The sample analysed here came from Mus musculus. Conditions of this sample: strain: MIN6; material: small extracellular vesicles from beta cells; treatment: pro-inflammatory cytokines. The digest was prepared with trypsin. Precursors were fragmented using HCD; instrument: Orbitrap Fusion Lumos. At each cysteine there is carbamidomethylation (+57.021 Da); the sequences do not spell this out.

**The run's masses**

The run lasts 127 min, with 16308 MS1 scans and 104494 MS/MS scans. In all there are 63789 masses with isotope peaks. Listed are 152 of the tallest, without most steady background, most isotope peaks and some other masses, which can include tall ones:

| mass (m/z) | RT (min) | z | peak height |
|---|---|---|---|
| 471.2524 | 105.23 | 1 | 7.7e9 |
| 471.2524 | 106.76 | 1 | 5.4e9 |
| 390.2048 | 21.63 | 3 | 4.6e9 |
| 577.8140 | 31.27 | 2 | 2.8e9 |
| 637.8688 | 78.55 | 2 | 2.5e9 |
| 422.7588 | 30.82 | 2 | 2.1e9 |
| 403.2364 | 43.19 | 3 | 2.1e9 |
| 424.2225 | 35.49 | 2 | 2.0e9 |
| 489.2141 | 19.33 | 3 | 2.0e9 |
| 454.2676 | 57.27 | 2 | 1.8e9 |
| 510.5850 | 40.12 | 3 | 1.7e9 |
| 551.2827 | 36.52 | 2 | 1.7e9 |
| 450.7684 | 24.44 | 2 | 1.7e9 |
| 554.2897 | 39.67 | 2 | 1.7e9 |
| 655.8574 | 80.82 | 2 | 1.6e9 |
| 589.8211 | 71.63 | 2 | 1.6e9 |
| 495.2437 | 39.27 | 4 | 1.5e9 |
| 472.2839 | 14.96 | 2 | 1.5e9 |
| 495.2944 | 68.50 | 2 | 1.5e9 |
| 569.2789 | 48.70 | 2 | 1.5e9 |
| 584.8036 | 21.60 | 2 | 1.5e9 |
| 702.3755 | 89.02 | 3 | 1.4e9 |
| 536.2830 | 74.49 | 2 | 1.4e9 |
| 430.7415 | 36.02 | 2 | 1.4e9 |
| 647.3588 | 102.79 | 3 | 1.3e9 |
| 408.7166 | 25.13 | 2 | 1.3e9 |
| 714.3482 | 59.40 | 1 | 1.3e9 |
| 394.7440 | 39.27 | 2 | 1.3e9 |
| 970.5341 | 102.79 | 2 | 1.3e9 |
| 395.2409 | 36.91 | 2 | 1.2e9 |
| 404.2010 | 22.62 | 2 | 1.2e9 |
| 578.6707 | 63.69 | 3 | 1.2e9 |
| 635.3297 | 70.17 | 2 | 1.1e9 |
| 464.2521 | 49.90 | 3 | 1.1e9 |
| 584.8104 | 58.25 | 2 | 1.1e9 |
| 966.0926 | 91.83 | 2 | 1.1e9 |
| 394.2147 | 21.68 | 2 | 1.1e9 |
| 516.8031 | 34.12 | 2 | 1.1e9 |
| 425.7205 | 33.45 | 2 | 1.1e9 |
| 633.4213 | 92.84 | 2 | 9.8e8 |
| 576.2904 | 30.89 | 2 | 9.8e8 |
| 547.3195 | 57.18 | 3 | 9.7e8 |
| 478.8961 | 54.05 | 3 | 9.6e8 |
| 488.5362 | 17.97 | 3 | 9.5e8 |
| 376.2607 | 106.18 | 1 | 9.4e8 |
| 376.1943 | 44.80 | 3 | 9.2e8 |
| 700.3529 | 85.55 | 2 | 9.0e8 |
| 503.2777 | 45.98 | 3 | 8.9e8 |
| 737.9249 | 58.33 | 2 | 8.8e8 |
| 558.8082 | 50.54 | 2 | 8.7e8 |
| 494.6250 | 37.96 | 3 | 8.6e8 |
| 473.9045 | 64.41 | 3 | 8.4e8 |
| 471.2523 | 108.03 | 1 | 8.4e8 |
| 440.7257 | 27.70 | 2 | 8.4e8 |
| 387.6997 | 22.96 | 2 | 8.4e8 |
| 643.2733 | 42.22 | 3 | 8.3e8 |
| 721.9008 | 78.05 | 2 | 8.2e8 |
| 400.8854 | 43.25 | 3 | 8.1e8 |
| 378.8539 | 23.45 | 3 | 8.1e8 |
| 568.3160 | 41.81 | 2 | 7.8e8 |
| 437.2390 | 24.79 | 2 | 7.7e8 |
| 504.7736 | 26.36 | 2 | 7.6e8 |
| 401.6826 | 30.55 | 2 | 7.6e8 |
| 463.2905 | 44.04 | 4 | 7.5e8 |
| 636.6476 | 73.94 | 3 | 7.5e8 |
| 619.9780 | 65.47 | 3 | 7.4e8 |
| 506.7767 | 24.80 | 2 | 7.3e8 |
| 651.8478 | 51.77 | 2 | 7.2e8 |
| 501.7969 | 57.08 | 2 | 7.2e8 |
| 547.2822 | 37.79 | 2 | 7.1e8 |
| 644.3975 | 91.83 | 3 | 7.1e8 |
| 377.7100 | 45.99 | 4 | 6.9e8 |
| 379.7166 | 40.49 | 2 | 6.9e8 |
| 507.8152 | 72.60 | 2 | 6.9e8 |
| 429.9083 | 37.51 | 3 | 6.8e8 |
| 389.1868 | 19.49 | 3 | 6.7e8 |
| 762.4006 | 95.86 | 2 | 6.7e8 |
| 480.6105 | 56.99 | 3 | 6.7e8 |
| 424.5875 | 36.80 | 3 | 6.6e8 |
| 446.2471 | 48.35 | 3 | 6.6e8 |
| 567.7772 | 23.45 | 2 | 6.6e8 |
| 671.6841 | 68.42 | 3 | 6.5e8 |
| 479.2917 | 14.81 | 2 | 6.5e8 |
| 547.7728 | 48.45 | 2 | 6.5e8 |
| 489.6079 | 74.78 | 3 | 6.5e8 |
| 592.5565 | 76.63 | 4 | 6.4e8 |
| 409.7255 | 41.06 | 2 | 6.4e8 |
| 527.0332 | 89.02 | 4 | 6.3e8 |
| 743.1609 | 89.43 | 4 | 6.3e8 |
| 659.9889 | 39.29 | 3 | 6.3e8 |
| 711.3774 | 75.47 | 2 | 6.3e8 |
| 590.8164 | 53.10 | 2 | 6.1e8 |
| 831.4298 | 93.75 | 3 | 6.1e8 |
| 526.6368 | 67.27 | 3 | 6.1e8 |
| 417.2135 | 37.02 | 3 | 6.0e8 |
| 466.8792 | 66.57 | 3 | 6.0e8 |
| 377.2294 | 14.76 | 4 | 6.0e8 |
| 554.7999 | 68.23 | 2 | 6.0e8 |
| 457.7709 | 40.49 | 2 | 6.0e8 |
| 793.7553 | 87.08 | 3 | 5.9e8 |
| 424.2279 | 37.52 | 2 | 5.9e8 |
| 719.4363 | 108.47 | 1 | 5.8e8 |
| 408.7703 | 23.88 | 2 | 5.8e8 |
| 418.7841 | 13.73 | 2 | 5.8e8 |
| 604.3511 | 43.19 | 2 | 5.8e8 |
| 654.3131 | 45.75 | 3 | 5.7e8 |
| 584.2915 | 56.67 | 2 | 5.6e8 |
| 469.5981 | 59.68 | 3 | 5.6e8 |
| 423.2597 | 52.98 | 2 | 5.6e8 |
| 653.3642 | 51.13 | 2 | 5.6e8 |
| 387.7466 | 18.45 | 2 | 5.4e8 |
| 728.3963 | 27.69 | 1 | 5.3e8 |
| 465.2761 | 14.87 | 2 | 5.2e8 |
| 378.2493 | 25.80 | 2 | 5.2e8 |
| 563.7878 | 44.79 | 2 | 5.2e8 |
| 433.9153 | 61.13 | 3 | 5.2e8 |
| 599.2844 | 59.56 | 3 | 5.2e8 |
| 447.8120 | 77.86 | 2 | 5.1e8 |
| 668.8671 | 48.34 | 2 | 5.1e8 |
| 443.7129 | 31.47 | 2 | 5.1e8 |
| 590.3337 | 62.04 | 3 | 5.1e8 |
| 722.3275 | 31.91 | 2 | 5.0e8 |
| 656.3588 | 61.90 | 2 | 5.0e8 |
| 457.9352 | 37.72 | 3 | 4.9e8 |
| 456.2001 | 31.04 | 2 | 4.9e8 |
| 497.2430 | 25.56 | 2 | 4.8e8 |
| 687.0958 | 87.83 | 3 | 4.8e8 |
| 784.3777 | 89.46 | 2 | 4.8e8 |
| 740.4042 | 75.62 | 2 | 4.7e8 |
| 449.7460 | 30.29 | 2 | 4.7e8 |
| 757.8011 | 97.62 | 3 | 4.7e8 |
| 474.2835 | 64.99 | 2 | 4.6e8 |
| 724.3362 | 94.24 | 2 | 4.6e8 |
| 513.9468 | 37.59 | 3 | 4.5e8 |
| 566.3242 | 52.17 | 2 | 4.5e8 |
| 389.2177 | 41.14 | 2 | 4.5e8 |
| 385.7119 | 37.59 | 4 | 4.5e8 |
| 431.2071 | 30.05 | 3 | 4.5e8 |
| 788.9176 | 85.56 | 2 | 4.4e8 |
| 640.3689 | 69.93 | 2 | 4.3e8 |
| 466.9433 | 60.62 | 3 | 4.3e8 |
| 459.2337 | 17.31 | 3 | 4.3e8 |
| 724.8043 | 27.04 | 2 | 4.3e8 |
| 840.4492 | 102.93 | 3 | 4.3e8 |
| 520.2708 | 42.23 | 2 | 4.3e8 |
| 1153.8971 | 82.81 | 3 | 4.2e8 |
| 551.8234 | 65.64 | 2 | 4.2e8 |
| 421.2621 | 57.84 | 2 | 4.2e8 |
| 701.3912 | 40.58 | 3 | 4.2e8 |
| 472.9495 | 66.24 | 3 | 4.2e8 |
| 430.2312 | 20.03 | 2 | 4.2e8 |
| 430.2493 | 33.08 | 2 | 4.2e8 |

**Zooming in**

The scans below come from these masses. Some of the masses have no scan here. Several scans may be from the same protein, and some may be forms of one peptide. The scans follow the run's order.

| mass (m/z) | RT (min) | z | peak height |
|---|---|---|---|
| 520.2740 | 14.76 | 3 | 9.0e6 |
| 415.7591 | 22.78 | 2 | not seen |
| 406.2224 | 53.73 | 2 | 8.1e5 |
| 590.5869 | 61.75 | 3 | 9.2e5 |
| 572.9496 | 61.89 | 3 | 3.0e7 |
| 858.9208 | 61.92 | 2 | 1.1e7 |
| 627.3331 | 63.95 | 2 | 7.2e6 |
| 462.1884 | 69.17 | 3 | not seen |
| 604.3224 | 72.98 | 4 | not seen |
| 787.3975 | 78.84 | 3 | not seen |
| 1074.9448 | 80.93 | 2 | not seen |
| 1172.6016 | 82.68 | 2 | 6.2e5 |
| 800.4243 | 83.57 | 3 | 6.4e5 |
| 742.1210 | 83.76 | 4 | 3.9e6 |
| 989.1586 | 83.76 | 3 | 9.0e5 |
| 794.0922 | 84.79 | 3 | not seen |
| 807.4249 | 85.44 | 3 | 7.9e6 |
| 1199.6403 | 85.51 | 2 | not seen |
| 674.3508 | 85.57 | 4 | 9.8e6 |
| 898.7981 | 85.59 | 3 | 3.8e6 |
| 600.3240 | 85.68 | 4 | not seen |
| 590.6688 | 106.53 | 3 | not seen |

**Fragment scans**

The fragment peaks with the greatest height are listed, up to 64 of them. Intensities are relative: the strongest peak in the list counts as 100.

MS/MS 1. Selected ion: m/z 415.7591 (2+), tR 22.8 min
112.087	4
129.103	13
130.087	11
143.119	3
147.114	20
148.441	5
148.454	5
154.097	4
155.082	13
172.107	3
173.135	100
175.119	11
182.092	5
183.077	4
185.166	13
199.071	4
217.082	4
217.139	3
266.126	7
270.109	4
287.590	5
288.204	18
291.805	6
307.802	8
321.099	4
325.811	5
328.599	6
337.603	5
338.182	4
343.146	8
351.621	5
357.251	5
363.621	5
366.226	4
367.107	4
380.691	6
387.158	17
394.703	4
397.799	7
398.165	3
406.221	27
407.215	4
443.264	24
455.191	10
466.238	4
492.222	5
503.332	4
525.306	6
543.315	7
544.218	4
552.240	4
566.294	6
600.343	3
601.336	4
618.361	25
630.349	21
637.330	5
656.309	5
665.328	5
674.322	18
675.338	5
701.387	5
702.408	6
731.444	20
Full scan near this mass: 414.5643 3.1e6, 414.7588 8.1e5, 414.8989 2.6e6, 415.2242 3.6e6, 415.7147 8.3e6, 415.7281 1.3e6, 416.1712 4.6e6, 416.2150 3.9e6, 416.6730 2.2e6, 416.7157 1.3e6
Ion assignments: 147.114 is y1 | 503.332 is y4 | 618.361 is y5 | 731.444 is y6 | 366.226 is y6^2 | 129.103 is y1-H2O | 130.087 is y1-NH3 | 601.336 is y5-NH3 | 185.166 is a2 | 112.087 is imm(R-NH3)
Match: VIDRLSK
Est. probability: 95%
Competing matches: none in contention

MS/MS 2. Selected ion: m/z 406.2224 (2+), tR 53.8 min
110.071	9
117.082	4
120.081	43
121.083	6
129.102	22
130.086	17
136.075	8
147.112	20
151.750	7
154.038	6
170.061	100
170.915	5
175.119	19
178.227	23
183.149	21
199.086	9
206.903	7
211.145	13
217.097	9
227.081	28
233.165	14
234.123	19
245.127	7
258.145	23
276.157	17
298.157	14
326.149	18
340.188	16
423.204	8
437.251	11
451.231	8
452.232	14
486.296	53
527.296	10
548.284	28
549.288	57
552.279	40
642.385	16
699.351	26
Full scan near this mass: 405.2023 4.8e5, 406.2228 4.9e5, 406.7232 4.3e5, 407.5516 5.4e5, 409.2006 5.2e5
Ion assignments: -
Match: not identified

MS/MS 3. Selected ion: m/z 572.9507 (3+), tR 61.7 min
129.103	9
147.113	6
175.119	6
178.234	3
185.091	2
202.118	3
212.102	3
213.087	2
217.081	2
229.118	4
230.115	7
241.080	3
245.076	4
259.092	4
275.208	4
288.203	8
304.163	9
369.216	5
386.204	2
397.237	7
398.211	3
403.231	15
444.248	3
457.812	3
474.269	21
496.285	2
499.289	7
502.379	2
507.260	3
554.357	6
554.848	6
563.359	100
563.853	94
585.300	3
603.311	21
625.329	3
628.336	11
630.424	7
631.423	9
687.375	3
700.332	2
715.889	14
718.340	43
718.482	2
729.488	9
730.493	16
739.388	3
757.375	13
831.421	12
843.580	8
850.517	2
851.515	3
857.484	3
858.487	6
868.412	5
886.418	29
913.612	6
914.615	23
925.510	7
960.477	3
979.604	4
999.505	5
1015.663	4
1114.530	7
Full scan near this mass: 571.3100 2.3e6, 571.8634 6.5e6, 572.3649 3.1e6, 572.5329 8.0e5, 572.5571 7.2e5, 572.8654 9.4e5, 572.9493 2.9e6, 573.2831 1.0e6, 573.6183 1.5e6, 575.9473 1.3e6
Ion assignments: 175.119 is y1 | 304.163 is y2 | 403.231 is y3 | 202.118 is y3^2 | 474.269 is y4 | 603.311 is y5 | 718.340 is y6 | 831.421 is y7 | 386.204 is b3 | 499.289 is b4 | 628.336 is b5 | 757.375 is b6 | 886.418 is b7 | 999.505 is b8 | 1114.530 is b9 | 585.300 is y5-H2O | 700.332 is y6-H2O | 185.091 is b3-NH3^2 | 868.412 is b7-H2O
Match: KQELEEELDEAVER
Est. probability: 99%
Competing matches: none in contention
Protein: Neuroendocrine convertase 2 (Pcsk2, P21661)

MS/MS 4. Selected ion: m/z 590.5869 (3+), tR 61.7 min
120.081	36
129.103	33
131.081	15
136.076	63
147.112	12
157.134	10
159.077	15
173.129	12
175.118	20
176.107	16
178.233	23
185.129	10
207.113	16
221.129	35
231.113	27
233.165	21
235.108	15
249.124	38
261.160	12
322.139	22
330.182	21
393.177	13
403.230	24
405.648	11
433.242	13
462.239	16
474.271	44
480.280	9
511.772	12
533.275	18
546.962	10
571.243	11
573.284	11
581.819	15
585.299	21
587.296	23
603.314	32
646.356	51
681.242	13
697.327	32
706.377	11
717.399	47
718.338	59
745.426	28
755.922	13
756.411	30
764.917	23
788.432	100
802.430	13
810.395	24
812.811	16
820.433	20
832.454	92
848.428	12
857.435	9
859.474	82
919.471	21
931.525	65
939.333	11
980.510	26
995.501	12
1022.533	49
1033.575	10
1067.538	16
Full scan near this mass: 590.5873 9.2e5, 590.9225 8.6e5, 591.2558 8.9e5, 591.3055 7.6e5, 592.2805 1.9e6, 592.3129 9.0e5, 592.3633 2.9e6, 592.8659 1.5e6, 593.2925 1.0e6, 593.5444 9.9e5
Relative to scan 3, this peptide measures about 52.91 Da heavier. Recurring here: that scan's y1, y3, y4, y5 and y6. Moved by the same mass: scan 3's b5 to 681.242, b7 to 939.333.
Ion assignments: 175.118 is y1 | 403.230 is y3 | 474.271 is y4 | 603.314 is y5 | 718.338 is y6 | 681.242 is b5 | 405.648 is b6^2 | 939.333 is b7 | 585.299 is y5-H2O | 812.811 is y13-NH3^2 | 120.081 is b2-H2O^2
Match: KQELEEELDEAVER and an iron(III) ion in place of three protons (+52.911 Da), position not fixed by the fragments
Est. probability: 90%
Competing matches: none in contention
Protein: Neuroendocrine convertase 2 (Pcsk2, P21661)

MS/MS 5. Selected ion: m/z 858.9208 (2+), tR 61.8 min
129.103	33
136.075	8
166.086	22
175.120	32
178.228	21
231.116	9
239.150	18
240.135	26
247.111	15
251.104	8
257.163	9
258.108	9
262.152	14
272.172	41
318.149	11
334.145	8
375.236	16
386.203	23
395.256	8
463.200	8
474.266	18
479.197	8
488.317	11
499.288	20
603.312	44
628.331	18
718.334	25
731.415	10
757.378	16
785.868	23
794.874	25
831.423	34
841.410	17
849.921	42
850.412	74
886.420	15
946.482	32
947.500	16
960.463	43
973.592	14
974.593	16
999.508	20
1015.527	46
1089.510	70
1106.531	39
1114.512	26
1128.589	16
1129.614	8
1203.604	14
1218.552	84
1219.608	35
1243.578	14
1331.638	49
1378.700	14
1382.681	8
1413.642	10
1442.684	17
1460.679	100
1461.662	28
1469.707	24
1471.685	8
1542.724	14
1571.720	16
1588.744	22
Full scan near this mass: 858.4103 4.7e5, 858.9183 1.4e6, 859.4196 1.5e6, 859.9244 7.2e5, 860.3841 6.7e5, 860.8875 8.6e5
Same neutral mass as scan 3, at another charge and at about the same time. The peaks in common include that scan's b7, b8, b9, y1, y4, y5, y6 and y7.
Ion assignments: 175.120 is y1 | 474.266 is y4 | 603.312 is y5 | 718.334 is y6 | 831.423 is y7 | 960.463 is y8 | 1089.510 is y9 | 1218.552 is y10 | 1331.638 is y11 | 1460.679 is y12 | 1588.744 is y13 | 794.874 is y13^2 | 257.163 is b2 | 386.203 is b3 | 499.288 is b4 | 628.331 is b5 | 757.378 is b6 | 886.420 is b7 | 999.508 is b8 | 1114.512 is b9 | 1243.578 is b10 | 1542.724 is b13 | 1442.684 is y12-H2O | 1571.720 is y13-NH3 | 785.868 is y13-H2O^2 | 239.150 is b2-H2O | 240.135 is b2-NH3 | 849.921 is prec-H2O^2 | 850.412 is prec-NH3^2 | 258.108 is internal-QE
Match: KQELEEELDEAVER
Est. probability: 99%
Competing matches: none in contention
Protein: Neuroendocrine convertase 2 (Pcsk2, P21661)

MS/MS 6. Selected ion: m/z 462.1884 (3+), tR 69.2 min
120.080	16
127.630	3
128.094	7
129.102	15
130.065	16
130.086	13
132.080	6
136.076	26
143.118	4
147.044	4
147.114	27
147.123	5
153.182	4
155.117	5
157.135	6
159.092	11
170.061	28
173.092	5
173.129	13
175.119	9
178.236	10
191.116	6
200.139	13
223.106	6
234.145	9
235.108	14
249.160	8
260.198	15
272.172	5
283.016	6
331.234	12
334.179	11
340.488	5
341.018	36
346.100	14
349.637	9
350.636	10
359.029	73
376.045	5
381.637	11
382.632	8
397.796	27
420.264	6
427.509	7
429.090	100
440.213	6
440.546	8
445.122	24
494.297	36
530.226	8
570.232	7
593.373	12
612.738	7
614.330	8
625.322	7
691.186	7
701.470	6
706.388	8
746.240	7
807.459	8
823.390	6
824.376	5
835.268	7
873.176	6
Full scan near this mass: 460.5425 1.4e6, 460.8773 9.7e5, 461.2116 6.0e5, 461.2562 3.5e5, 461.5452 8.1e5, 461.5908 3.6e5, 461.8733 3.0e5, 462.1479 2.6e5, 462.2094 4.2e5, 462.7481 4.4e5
Ion assignments: -
Match: unassigned

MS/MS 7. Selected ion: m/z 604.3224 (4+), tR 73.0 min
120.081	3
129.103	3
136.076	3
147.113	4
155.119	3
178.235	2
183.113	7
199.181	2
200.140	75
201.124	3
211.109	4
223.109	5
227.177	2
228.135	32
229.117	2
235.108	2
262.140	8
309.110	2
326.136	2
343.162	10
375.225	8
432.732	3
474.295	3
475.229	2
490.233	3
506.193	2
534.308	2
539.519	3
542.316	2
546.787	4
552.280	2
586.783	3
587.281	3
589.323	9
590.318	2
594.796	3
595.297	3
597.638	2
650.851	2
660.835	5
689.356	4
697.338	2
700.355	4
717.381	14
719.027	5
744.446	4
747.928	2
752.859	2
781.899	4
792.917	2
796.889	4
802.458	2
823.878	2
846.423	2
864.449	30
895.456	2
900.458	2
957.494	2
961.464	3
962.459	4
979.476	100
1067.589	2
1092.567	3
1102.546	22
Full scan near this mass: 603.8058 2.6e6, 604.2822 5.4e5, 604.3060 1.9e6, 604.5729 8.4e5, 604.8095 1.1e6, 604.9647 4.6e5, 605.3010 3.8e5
Ion assignments: 147.113 is y1 | 697.338 is y12^2 | 796.889 is y14^2 | 846.423 is y15^2 | 227.177 is b2 | 129.103 is y1-H2O | 200.140 is y3-NH3^2 | 752.859 is y13-NH3^2 | 199.181 is a2 | 506.193 is internal-QM[Oxidation]TE
Match: ILLQGTPVAQM[Oxidation]TEDAIDGERLK
Est. probability: 90%
Competing matches: none in contention
Probably mixed in: NLDFQDVLDK, charge 2, m/z 603.81; its peaks: 228.135 is b2 | 262.140 is y2 | 343.162 is b3 | 375.225 is y3 | 474.295 is y4 | 490.233 is b4 | 589.323 is y5 | 717.381 is y6 | 864.449 is y7 | 979.476 is y8 | 1092.567 is y9

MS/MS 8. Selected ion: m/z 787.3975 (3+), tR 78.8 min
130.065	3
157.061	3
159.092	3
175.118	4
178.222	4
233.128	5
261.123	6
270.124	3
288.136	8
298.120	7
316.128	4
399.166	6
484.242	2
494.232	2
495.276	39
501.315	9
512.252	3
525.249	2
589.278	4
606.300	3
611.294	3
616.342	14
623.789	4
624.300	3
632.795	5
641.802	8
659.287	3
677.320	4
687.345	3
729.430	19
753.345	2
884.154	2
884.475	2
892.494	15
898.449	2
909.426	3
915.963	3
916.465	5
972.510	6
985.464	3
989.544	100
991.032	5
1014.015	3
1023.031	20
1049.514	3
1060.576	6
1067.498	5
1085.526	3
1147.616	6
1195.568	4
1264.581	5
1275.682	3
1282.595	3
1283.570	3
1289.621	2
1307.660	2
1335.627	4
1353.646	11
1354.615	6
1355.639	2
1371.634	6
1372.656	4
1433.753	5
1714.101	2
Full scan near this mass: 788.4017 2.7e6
Ion assignments: 175.118 is y1 | 501.315 is y4 | 616.342 is y5 | 729.430 is y6 | 892.494 is y7 | 989.544 is y8 | 495.276 is y8^2 | 1060.576 is y9 | 1147.616 is y10 | 1275.682 is y11 | 1433.753 is y13 | 915.963 is y16^2 | 972.510 is y17^2 | 1023.031 is y18^2 | 316.128 is b2 | 1085.526 is b9 | 1371.634 is b12 | 991.032 is y18-CH4SO^2 | 1014.015 is y18-H2O^2 | 298.120 is b2-H2O | 399.166 is b3-H2O | 512.252 is b4-H2O | 659.287 is b5-H2O | 909.426 is b7-H2O | 1067.498 is b9-H2O | 1195.568 is b10-H2O | 1282.595 is b11-H2O | 1283.570 is b11-NH3 | 641.802 is b11-H2O^2 | 1353.646 is b12-H2O | 1354.615 is b12-NH3 | 677.320 is b12-H2O^2 | 985.464 is b17-H2O^2 | 288.136 is a2 | 233.128 is internal-PY-CO | 261.123 is internal-PY | 159.092 is imm(W) | 916.465 is y16^2 iso1
Match: EWTLM[Oxidation]LHGTQSAPYIDQVVR
Est. probability: 99%
Competing matches: none in contention
Protein: Neuroendocrine convertase 2 (Pcsk2, P21661)

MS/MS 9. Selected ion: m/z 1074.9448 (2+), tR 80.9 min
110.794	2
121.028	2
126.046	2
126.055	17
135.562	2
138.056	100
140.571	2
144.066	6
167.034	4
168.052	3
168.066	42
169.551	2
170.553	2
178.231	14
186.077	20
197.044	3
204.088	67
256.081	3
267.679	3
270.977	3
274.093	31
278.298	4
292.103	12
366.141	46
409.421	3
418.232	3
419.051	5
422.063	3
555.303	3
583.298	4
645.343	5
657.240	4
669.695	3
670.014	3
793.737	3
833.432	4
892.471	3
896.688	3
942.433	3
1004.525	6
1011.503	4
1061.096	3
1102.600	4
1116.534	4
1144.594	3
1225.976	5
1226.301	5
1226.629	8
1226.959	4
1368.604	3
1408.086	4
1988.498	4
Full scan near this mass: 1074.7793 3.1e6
Ion assignments: -
Match: unidentified

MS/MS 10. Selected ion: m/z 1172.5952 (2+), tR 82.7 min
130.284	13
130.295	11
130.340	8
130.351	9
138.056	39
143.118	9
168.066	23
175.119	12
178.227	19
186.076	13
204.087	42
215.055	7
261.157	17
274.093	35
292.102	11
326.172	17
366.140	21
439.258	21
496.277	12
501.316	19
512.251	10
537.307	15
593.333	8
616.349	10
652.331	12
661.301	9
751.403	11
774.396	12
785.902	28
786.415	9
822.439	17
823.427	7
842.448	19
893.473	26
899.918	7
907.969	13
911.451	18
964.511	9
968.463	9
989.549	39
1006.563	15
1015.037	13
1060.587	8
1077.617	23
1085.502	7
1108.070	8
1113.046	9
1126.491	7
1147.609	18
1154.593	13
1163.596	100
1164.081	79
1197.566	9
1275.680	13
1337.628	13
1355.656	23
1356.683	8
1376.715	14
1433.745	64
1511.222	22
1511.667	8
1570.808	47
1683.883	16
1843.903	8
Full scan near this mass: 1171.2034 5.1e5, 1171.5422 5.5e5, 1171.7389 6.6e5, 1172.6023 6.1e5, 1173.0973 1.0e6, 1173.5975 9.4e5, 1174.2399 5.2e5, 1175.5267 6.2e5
Relative to scan 8, this peptide measures about 15.99 Da lighter. The peaks in common include that scan's y1, y4, y5, y8, y9, y10, y11 and y13. Moved by the same mass, divided by the ion's charge: scan 8's b12 to 1355.656, y16^2 to 907.969, y17^2 to 964.511, y18^2 to 1015.037.
Ion assignments: 175.119 is y1 | 501.316 is y4 | 616.349 is y5 | 989.549 is y8 | 1060.587 is y9 | 1147.609 is y10 | 1275.680 is y11 | 1376.715 is y12 | 1433.745 is y13 | 1570.808 is y14 | 785.902 is y14^2 | 1683.883 is y15 | 842.448 is y15^2 | 907.969 is y16^2 | 964.511 is y17^2 | 1015.037 is y18^2 | 1108.070 is y19^2 | 661.301 is b5 | 774.396 is b6 | 911.451 is b7 | 968.463 is b8 | 1197.566 is b10 | 1355.656 is b12 | 1843.903 is b16 | 512.251 is b4-H2O | 1337.628 is b12-H2O | 1163.596 is prec-H2O^2 | 1164.081 is prec-NH3^2
Match: EWTLMLHGTQSAPYIDQVVR
Est. probability: 99%
Competing matches: none in contention
Protein: Neuroendocrine convertase 2 (Pcsk2, P21661)

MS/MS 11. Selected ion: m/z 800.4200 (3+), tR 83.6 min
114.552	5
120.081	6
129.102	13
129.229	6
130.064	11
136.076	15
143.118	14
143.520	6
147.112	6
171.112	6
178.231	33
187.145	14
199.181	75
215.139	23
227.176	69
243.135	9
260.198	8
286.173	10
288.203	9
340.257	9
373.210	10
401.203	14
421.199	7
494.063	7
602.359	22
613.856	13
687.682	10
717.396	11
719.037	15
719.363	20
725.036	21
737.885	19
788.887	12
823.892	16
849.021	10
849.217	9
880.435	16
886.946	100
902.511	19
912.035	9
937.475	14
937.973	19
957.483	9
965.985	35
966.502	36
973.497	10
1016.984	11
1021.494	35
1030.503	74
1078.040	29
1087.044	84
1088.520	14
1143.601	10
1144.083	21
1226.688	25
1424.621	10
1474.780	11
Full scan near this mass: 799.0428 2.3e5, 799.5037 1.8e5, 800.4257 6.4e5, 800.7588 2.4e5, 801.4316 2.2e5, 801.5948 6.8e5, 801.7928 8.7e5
Ion assignments: 147.112 is y1 | 260.198 is y2 | 602.359 is y5 | 717.396 is y6 | 788.887 is y14^2 | 886.946 is y16^2 | 937.475 is y17^2 | 965.985 is y18^2 | 1030.503 is y19^2 | 1087.044 is y20^2 | 725.036 is y20^3 | 1143.601 is y21^2 | 227.176 is b2 | 340.257 is b3 | 129.102 is y1-H2O | 957.483 is y18-NH3^2 | 1021.494 is y19-H2O^2 | 1078.040 is y20-H2O^2 | 199.181 is a2 | 143.118 is internal-VA-CO | 171.112 is internal-VA | 215.139 is internal-LQ[Deamidated]-CO | 243.135 is internal-LQ[Deamidated] | 401.203 is internal-LQ[Deamidated]GT | 937.973 is y17^2 iso1
Match: ILLQ[Deamidated]GTPVAQMTEDAIDGERLK
Est. probability: 99%
Competing matches: none in contention

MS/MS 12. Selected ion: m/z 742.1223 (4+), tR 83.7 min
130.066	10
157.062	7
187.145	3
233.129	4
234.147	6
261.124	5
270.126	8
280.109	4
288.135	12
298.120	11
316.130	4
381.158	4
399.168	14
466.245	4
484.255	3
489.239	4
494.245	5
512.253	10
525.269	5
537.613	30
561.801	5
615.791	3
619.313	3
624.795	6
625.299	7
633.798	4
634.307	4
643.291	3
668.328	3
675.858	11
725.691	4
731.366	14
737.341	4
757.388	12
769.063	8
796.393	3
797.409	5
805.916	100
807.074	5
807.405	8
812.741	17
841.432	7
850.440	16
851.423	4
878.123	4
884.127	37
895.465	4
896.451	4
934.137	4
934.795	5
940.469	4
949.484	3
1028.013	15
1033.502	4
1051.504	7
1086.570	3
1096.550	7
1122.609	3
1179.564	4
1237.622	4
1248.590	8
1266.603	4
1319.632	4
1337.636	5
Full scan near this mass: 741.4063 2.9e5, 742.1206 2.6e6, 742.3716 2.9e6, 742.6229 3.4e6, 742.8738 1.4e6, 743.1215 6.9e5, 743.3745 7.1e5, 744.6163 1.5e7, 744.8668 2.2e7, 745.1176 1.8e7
Compared with scan 10, this peptide measures about 621.28 Da heavier. Shifted by that mass, divided by the ion's charge: scan 10's y1 to 796.393 (y6 here), y4 to 1122.609 (y9 here), y5 to 1237.622 (y10 here), y14^2 to 1096.550 (y19^2 here).
Ion assignments: 234.147 is y2 | 525.269 is y4 | 796.393 is y6 | 895.465 is y7 | 1122.609 is y9 | 561.801 is y9^2 | 1237.622 is y10 | 619.313 is y10^2 | 675.858 is y11^2 | 757.388 is y12^2 | 805.916 is y13^2 | 537.613 is y13^3 | 841.432 is y14^2 | 1028.013 is y18^2 | 1096.550 is y19^2 | 731.366 is y19^3 | 769.063 is y20^3 | 812.741 is y21^3 | 850.440 is y22^3 | 884.127 is y23^3 | 316.130 is b2 | 940.469 is b24^3 | 797.409 is y13-NH3^2 | 298.120 is b2-H2O | 399.168 is b3-H2O | 512.253 is b4-H2O | 643.291 is b5-H2O | 1051.504 is b9-H2O | 1179.564 is b10-H2O | 1266.603 is b11-H2O | 633.798 is b11-H2O^2 | 1337.636 is b12-H2O | 288.135 is a2 | 233.129 is internal-PY-CO | 261.124 is internal-PY | 489.239 is internal-PYID
Match: EWTLMLHGTQSAPYIDQVVRDYQSK
Est. probability: 99%
Competing matches: none in contention
Protein: Neuroendocrine convertase 2 (Pcsk2, P21661)

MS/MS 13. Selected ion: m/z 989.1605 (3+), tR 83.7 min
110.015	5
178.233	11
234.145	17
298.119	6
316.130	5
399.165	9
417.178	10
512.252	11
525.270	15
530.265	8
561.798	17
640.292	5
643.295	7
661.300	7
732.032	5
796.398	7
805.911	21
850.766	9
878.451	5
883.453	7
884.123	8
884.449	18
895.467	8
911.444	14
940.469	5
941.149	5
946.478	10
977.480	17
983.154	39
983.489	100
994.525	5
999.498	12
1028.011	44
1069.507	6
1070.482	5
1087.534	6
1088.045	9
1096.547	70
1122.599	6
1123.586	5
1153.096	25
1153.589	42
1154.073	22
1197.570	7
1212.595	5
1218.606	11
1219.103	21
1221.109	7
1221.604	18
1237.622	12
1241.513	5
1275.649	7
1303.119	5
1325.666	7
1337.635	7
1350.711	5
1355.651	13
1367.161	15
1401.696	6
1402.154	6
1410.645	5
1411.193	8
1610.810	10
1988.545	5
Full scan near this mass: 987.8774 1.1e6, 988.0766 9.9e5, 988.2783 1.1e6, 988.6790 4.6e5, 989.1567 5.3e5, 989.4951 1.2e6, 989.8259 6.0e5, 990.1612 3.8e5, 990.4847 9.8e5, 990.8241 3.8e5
The same neutral mass as scan 12, in a different charge state and at about the same time. The peaks in common include scan 12's y6, y7, y9, y9^2, y10, y13^2, y18^2 and y19^2.
Ion assignments: 234.145 is y2 | 525.270 is y4 | 640.292 is y5 | 796.398 is y6 | 895.467 is y7 | 994.525 is y8 | 1122.599 is y9 | 561.798 is y9^2 | 1237.622 is y10 | 1350.711 is y11 | 1610.810 is y13 | 805.911 is y13^2 | 999.498 is y17^2 | 1028.011 is y18^2 | 1096.547 is y19^2 | 1153.096 is y20^2 | 1218.606 is y21^2 | 1325.666 is y23^2 | 316.130 is b2 | 417.178 is b3 | 530.265 is b4 | 661.300 is b5 | 911.444 is b7 | 1069.507 is b9 | 1197.570 is b10 | 1355.651 is b12 | 1221.109 is b21^2 | 878.451 is y7-NH3 | 940.469 is y16-NH3^2 | 1087.534 is y19-H2O^2 | 1088.045 is y19-NH3^2 | 298.119 is b2-H2O | 399.165 is b3-H2O | 512.252 is b4-H2O | 643.295 is b5-H2O | 1337.635 is b12-H2O | 977.480 is b17-H2O^2 | 1212.595 is b21-NH3^2 | 883.453 is a7 | 983.154 is prec-H2O^3 | 983.489 is prec-NH3^3 | 1153.589 is y20^2 iso1 | 1219.103 is y21^2 iso1 | 1221.604 is b21^2 iso1
Match: EWTLMLHGTQSAPYIDQVVRDYQSK
Est. probability: 99%
Competing matches: none in contention
Protein: Neuroendocrine convertase 2 (Pcsk2, P21661)

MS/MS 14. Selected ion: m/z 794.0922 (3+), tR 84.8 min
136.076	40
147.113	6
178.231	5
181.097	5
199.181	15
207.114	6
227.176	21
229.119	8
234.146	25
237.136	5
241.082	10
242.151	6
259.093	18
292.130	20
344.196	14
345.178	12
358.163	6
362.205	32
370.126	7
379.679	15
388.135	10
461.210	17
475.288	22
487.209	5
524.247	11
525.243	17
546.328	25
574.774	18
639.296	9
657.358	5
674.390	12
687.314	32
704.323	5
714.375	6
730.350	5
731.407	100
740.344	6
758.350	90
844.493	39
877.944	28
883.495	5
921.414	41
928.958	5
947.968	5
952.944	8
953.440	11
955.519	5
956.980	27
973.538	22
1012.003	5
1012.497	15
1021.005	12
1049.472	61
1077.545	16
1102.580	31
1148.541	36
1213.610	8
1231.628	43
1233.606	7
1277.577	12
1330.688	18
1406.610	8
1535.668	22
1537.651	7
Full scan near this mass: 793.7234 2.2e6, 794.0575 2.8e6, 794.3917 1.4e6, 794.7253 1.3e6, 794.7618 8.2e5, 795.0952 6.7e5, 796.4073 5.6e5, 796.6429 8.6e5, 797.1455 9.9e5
Ion assignments: 147.113 is y1 | 883.495 is y8 | 877.944 is y16^2 | 956.980 is y18^2 | 1021.005 is y19^2 | 1077.545 is y20^2 | 227.176 is b2 | 947.968 is y18-H2O^2 | 1012.003 is y19-H2O^2 | 1012.497 is y19-NH3^2 | 199.181 is a2
Match: ILLQGTPVAQMTEDAID[Dehydrated]GERLK
Est. probability: 15%
Competing matches: ILLQGTPVAQMTEDAIDGE[Dehydrated]RLK (15%)
These differ only in where the modification sits.

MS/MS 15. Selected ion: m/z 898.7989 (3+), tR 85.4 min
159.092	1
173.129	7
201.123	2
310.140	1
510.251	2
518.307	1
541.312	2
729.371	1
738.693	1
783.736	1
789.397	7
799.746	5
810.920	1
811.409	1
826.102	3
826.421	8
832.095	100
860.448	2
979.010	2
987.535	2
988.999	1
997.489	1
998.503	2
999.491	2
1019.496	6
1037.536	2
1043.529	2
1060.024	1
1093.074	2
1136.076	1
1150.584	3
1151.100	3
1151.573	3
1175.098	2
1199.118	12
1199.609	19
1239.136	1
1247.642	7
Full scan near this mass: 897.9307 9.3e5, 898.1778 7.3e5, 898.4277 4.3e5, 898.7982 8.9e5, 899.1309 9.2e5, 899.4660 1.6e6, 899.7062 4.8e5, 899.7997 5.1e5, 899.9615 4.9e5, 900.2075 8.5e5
Ion assignments: 518.307 is y4 | 979.010 is y15^2 | 1043.529 is y16^2 | 1093.074 is y17^2 | 1150.584 is y18^2 | 1199.118 is y19^2 | 799.746 is y19^3 | 1247.642 is y20^2 | 832.095 is y20^3 | 201.123 is b2 | 510.251 is b5 | 999.491 is b9 | 1239.136 is y20-NH3^2 | 173.129 is a2 | 1199.609 is y19^2 iso1
Match: SLPPDVEFNRPFLCILYDRNTK
Est. probability: 90%
Competing matches: none in contention

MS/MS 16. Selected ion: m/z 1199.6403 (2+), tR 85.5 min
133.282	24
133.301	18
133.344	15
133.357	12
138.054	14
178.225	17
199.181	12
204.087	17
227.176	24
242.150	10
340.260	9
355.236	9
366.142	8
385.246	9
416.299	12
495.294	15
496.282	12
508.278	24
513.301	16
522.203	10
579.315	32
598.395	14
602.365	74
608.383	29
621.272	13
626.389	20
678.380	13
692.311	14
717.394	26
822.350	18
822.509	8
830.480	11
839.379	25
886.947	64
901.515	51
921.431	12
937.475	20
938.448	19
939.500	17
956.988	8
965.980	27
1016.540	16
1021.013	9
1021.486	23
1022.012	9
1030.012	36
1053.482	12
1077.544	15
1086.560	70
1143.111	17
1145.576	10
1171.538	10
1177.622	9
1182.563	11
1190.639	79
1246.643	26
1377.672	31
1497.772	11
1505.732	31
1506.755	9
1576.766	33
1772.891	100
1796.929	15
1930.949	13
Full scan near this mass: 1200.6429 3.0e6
Against scan 11, this peptide measures about 0.97 Da lighter. The peaks in common include scan 11's b2, b3, y5, y6, y16^2, y17^2 and y18^2. Shifted by that mass, divided by the ion's charge: that scan's y19^2 to 1030.012, y20^2 to 1086.560, y21^2 to 1143.111.
Ion assignments: 416.299 is y3 | 602.365 is y5 | 717.394 is y6 | 830.480 is y7 | 901.515 is y8 | 1016.540 is y9 | 1145.576 is y10 | 1246.643 is y11 | 1377.672 is y12 | 1505.732 is y13 | 1576.766 is y14 | 1772.891 is y16 | 886.947 is y16^2 | 937.475 is y17^2 | 1930.949 is y18 | 965.980 is y18^2 | 1030.012 is y19^2 | 1086.560 is y20^2 | 1143.111 is y21^2 | 227.176 is b2 | 340.260 is b3 | 626.389 is b6 | 822.509 is b8 | 1497.772 is b14 | 1796.929 is b17 | 956.988 is y18-H2O^2 | 1021.013 is y19-H2O^2 | 1021.486 is y19-NH3^2 | 1077.544 is y20-H2O^2 | 608.383 is b6-H2O | 199.181 is a2 | 598.395 is a6 | 1190.639 is prec-H2O^2 | 242.150 is internal-LQ | 355.236 is internal-LLQ
Match: ILLQGTPVAQMTEDAIDGERLK
Est. probability: 99%
Competing matches: none in contention

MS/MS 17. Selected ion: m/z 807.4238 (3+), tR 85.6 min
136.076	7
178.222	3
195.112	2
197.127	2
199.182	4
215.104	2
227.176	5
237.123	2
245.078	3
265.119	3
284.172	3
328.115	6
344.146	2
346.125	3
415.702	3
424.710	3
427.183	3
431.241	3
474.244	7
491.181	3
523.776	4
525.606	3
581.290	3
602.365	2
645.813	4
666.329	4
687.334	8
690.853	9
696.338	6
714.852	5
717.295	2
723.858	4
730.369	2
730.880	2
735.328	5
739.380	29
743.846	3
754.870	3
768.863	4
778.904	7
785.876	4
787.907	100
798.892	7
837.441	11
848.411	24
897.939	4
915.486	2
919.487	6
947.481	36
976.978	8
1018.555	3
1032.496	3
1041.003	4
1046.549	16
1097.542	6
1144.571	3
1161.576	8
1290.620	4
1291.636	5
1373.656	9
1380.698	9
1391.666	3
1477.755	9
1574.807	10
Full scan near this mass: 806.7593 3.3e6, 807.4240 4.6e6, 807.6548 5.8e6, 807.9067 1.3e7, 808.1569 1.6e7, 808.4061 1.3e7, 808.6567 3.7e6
Ion assignments: 602.365 is y5 | 897.939 is y16^2 | 976.978 is y18^2 | 1041.003 is y19^2 | 1097.542 is y20^2 | 227.176 is b2 | 1032.496 is y19-NH3^2 | 199.182 is a2
Match: ILLQGTPVAQMTEDAIDGERLK with a sodium ion in place of a proton (+21.982 Da); the site is not settled
Est. probability: 40%
Competing matches: none in contention

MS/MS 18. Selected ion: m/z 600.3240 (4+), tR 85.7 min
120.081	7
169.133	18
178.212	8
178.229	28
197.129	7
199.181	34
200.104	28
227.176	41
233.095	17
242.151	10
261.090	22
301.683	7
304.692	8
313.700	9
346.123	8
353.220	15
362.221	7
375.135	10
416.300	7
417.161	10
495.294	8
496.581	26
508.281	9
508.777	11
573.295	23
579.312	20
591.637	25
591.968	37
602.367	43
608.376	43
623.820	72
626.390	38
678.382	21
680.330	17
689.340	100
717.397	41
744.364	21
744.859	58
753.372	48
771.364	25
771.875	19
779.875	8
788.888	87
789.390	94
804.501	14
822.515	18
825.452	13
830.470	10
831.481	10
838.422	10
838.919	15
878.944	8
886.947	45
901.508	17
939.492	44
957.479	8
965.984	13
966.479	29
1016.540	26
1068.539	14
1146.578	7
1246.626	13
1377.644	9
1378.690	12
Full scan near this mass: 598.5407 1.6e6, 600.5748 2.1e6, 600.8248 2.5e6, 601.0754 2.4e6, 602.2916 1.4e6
Same neutral mass as scan 16, in a different charge state and at about the same time. Shared peaks include scan 16's y5, y6, y7, y8, y9, y11, y16^2 and y18^2.
Ion assignments: 416.300 is y3 | 602.367 is y5 | 301.683 is y5^2 | 717.397 is y6 | 830.470 is y7 | 901.508 is y8 | 1016.540 is y9 | 508.777 is y9^2 | 573.295 is y10^2 | 1246.626 is y11 | 623.820 is y11^2 | 689.340 is y12^2 | 753.372 is y13^2 | 788.888 is y14^2 | 838.422 is y15^2 | 886.947 is y16^2 | 591.637 is y16^3 | 965.984 is y18^2 | 227.176 is b2 | 626.390 is b6 | 822.515 is b8 | 680.330 is y12-H2O^2 | 744.364 is y13-H2O^2 | 744.859 is y13-NH3^2 | 779.875 is y14-H2O^2 | 957.479 is y18-NH3^2 | 608.376 is b6-H2O | 804.501 is b8-H2O | 199.181 is a2 | 169.133 is internal-PV-CO | 197.129 is internal-PV | 200.104 is internal-AQ | 233.095 is internal-MT | 242.151 is internal-LQ | 346.123 is internal-TED | 417.161 is internal-TEDA | 591.968 is y16^3 iso1 | 789.390 is y14^2 iso1 | 838.919 is y15^2 iso1 | 966.479 is y18^2 iso1
Match: ILLQGTPVAQMTEDAIDGERLK
Est. probability: 99%
Competing matches: none in contention

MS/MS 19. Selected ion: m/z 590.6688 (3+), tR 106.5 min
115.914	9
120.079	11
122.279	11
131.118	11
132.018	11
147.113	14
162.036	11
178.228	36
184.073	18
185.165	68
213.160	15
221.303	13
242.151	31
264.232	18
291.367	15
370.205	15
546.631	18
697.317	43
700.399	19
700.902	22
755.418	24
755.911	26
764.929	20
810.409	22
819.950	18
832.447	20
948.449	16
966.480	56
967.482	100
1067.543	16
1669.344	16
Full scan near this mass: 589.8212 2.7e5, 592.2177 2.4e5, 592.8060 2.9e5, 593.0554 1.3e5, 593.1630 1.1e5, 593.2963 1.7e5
Ion assignments: -
Match: unassigned

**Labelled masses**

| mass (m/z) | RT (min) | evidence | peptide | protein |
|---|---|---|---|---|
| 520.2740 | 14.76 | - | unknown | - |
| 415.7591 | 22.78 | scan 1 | VIDRLSK | - |
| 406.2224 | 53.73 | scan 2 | unknown | - |
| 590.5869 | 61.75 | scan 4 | KQELEEELDEAVER and an iron(III) ion in place of three protons (+52.911 Da), position not fixed by the fragments | Pcsk2 |
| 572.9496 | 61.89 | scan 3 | KQELEEELDEAVER | Pcsk2 |
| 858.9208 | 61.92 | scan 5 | KQELEEELDEAVER | Pcsk2 |
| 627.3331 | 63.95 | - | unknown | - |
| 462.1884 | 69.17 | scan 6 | unknown | - |
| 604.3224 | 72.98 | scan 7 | ILLQGTPVAQM[Oxidation]TEDAIDGERLK | - |
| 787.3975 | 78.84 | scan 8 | EWTLM[Oxidation]LHGTQSAPYIDQVVR | Pcsk2 |
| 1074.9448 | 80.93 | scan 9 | unknown | - |
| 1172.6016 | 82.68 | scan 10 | EWTLMLHGTQSAPYIDQVVR | Pcsk2 |
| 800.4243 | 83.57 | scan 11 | ILLQ[Deamidated]GTPVAQMTEDAIDGERLK | - |
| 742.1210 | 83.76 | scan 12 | EWTLMLHGTQSAPYIDQVVRDYQSK | Pcsk2 |
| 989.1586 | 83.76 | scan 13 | EWTLMLHGTQSAPYIDQVVRDYQSK | Pcsk2 |
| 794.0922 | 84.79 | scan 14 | ILLQGTPVAQMTEDAID[Dehydrated]GERLK (only a guess) | - |
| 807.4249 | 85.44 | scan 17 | ILLQGTPVAQMTEDAIDGERLK + a sodium ion in place of a proton (+21.982 Da) (site open) (only a guess) | - |
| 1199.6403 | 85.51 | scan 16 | ILLQGTPVAQMTEDAIDGERLK | - |
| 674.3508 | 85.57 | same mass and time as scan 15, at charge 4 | SLPPDVEFNRPFLCILYDRNTK | - |
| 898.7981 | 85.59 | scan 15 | SLPPDVEFNRPFLCILYDRNTK | - |
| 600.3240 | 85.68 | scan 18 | ILLQGTPVAQMTEDAIDGERLK | - |
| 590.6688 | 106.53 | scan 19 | unknown | - |

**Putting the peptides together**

- Scans 3, 4, 5, 8, 10, 12 and 13: 3 peptides of Neuroendocrine convertase 2 (Pcsk2, P21661). These scans cover residues 585-609 and 615-628 of its 637 residues.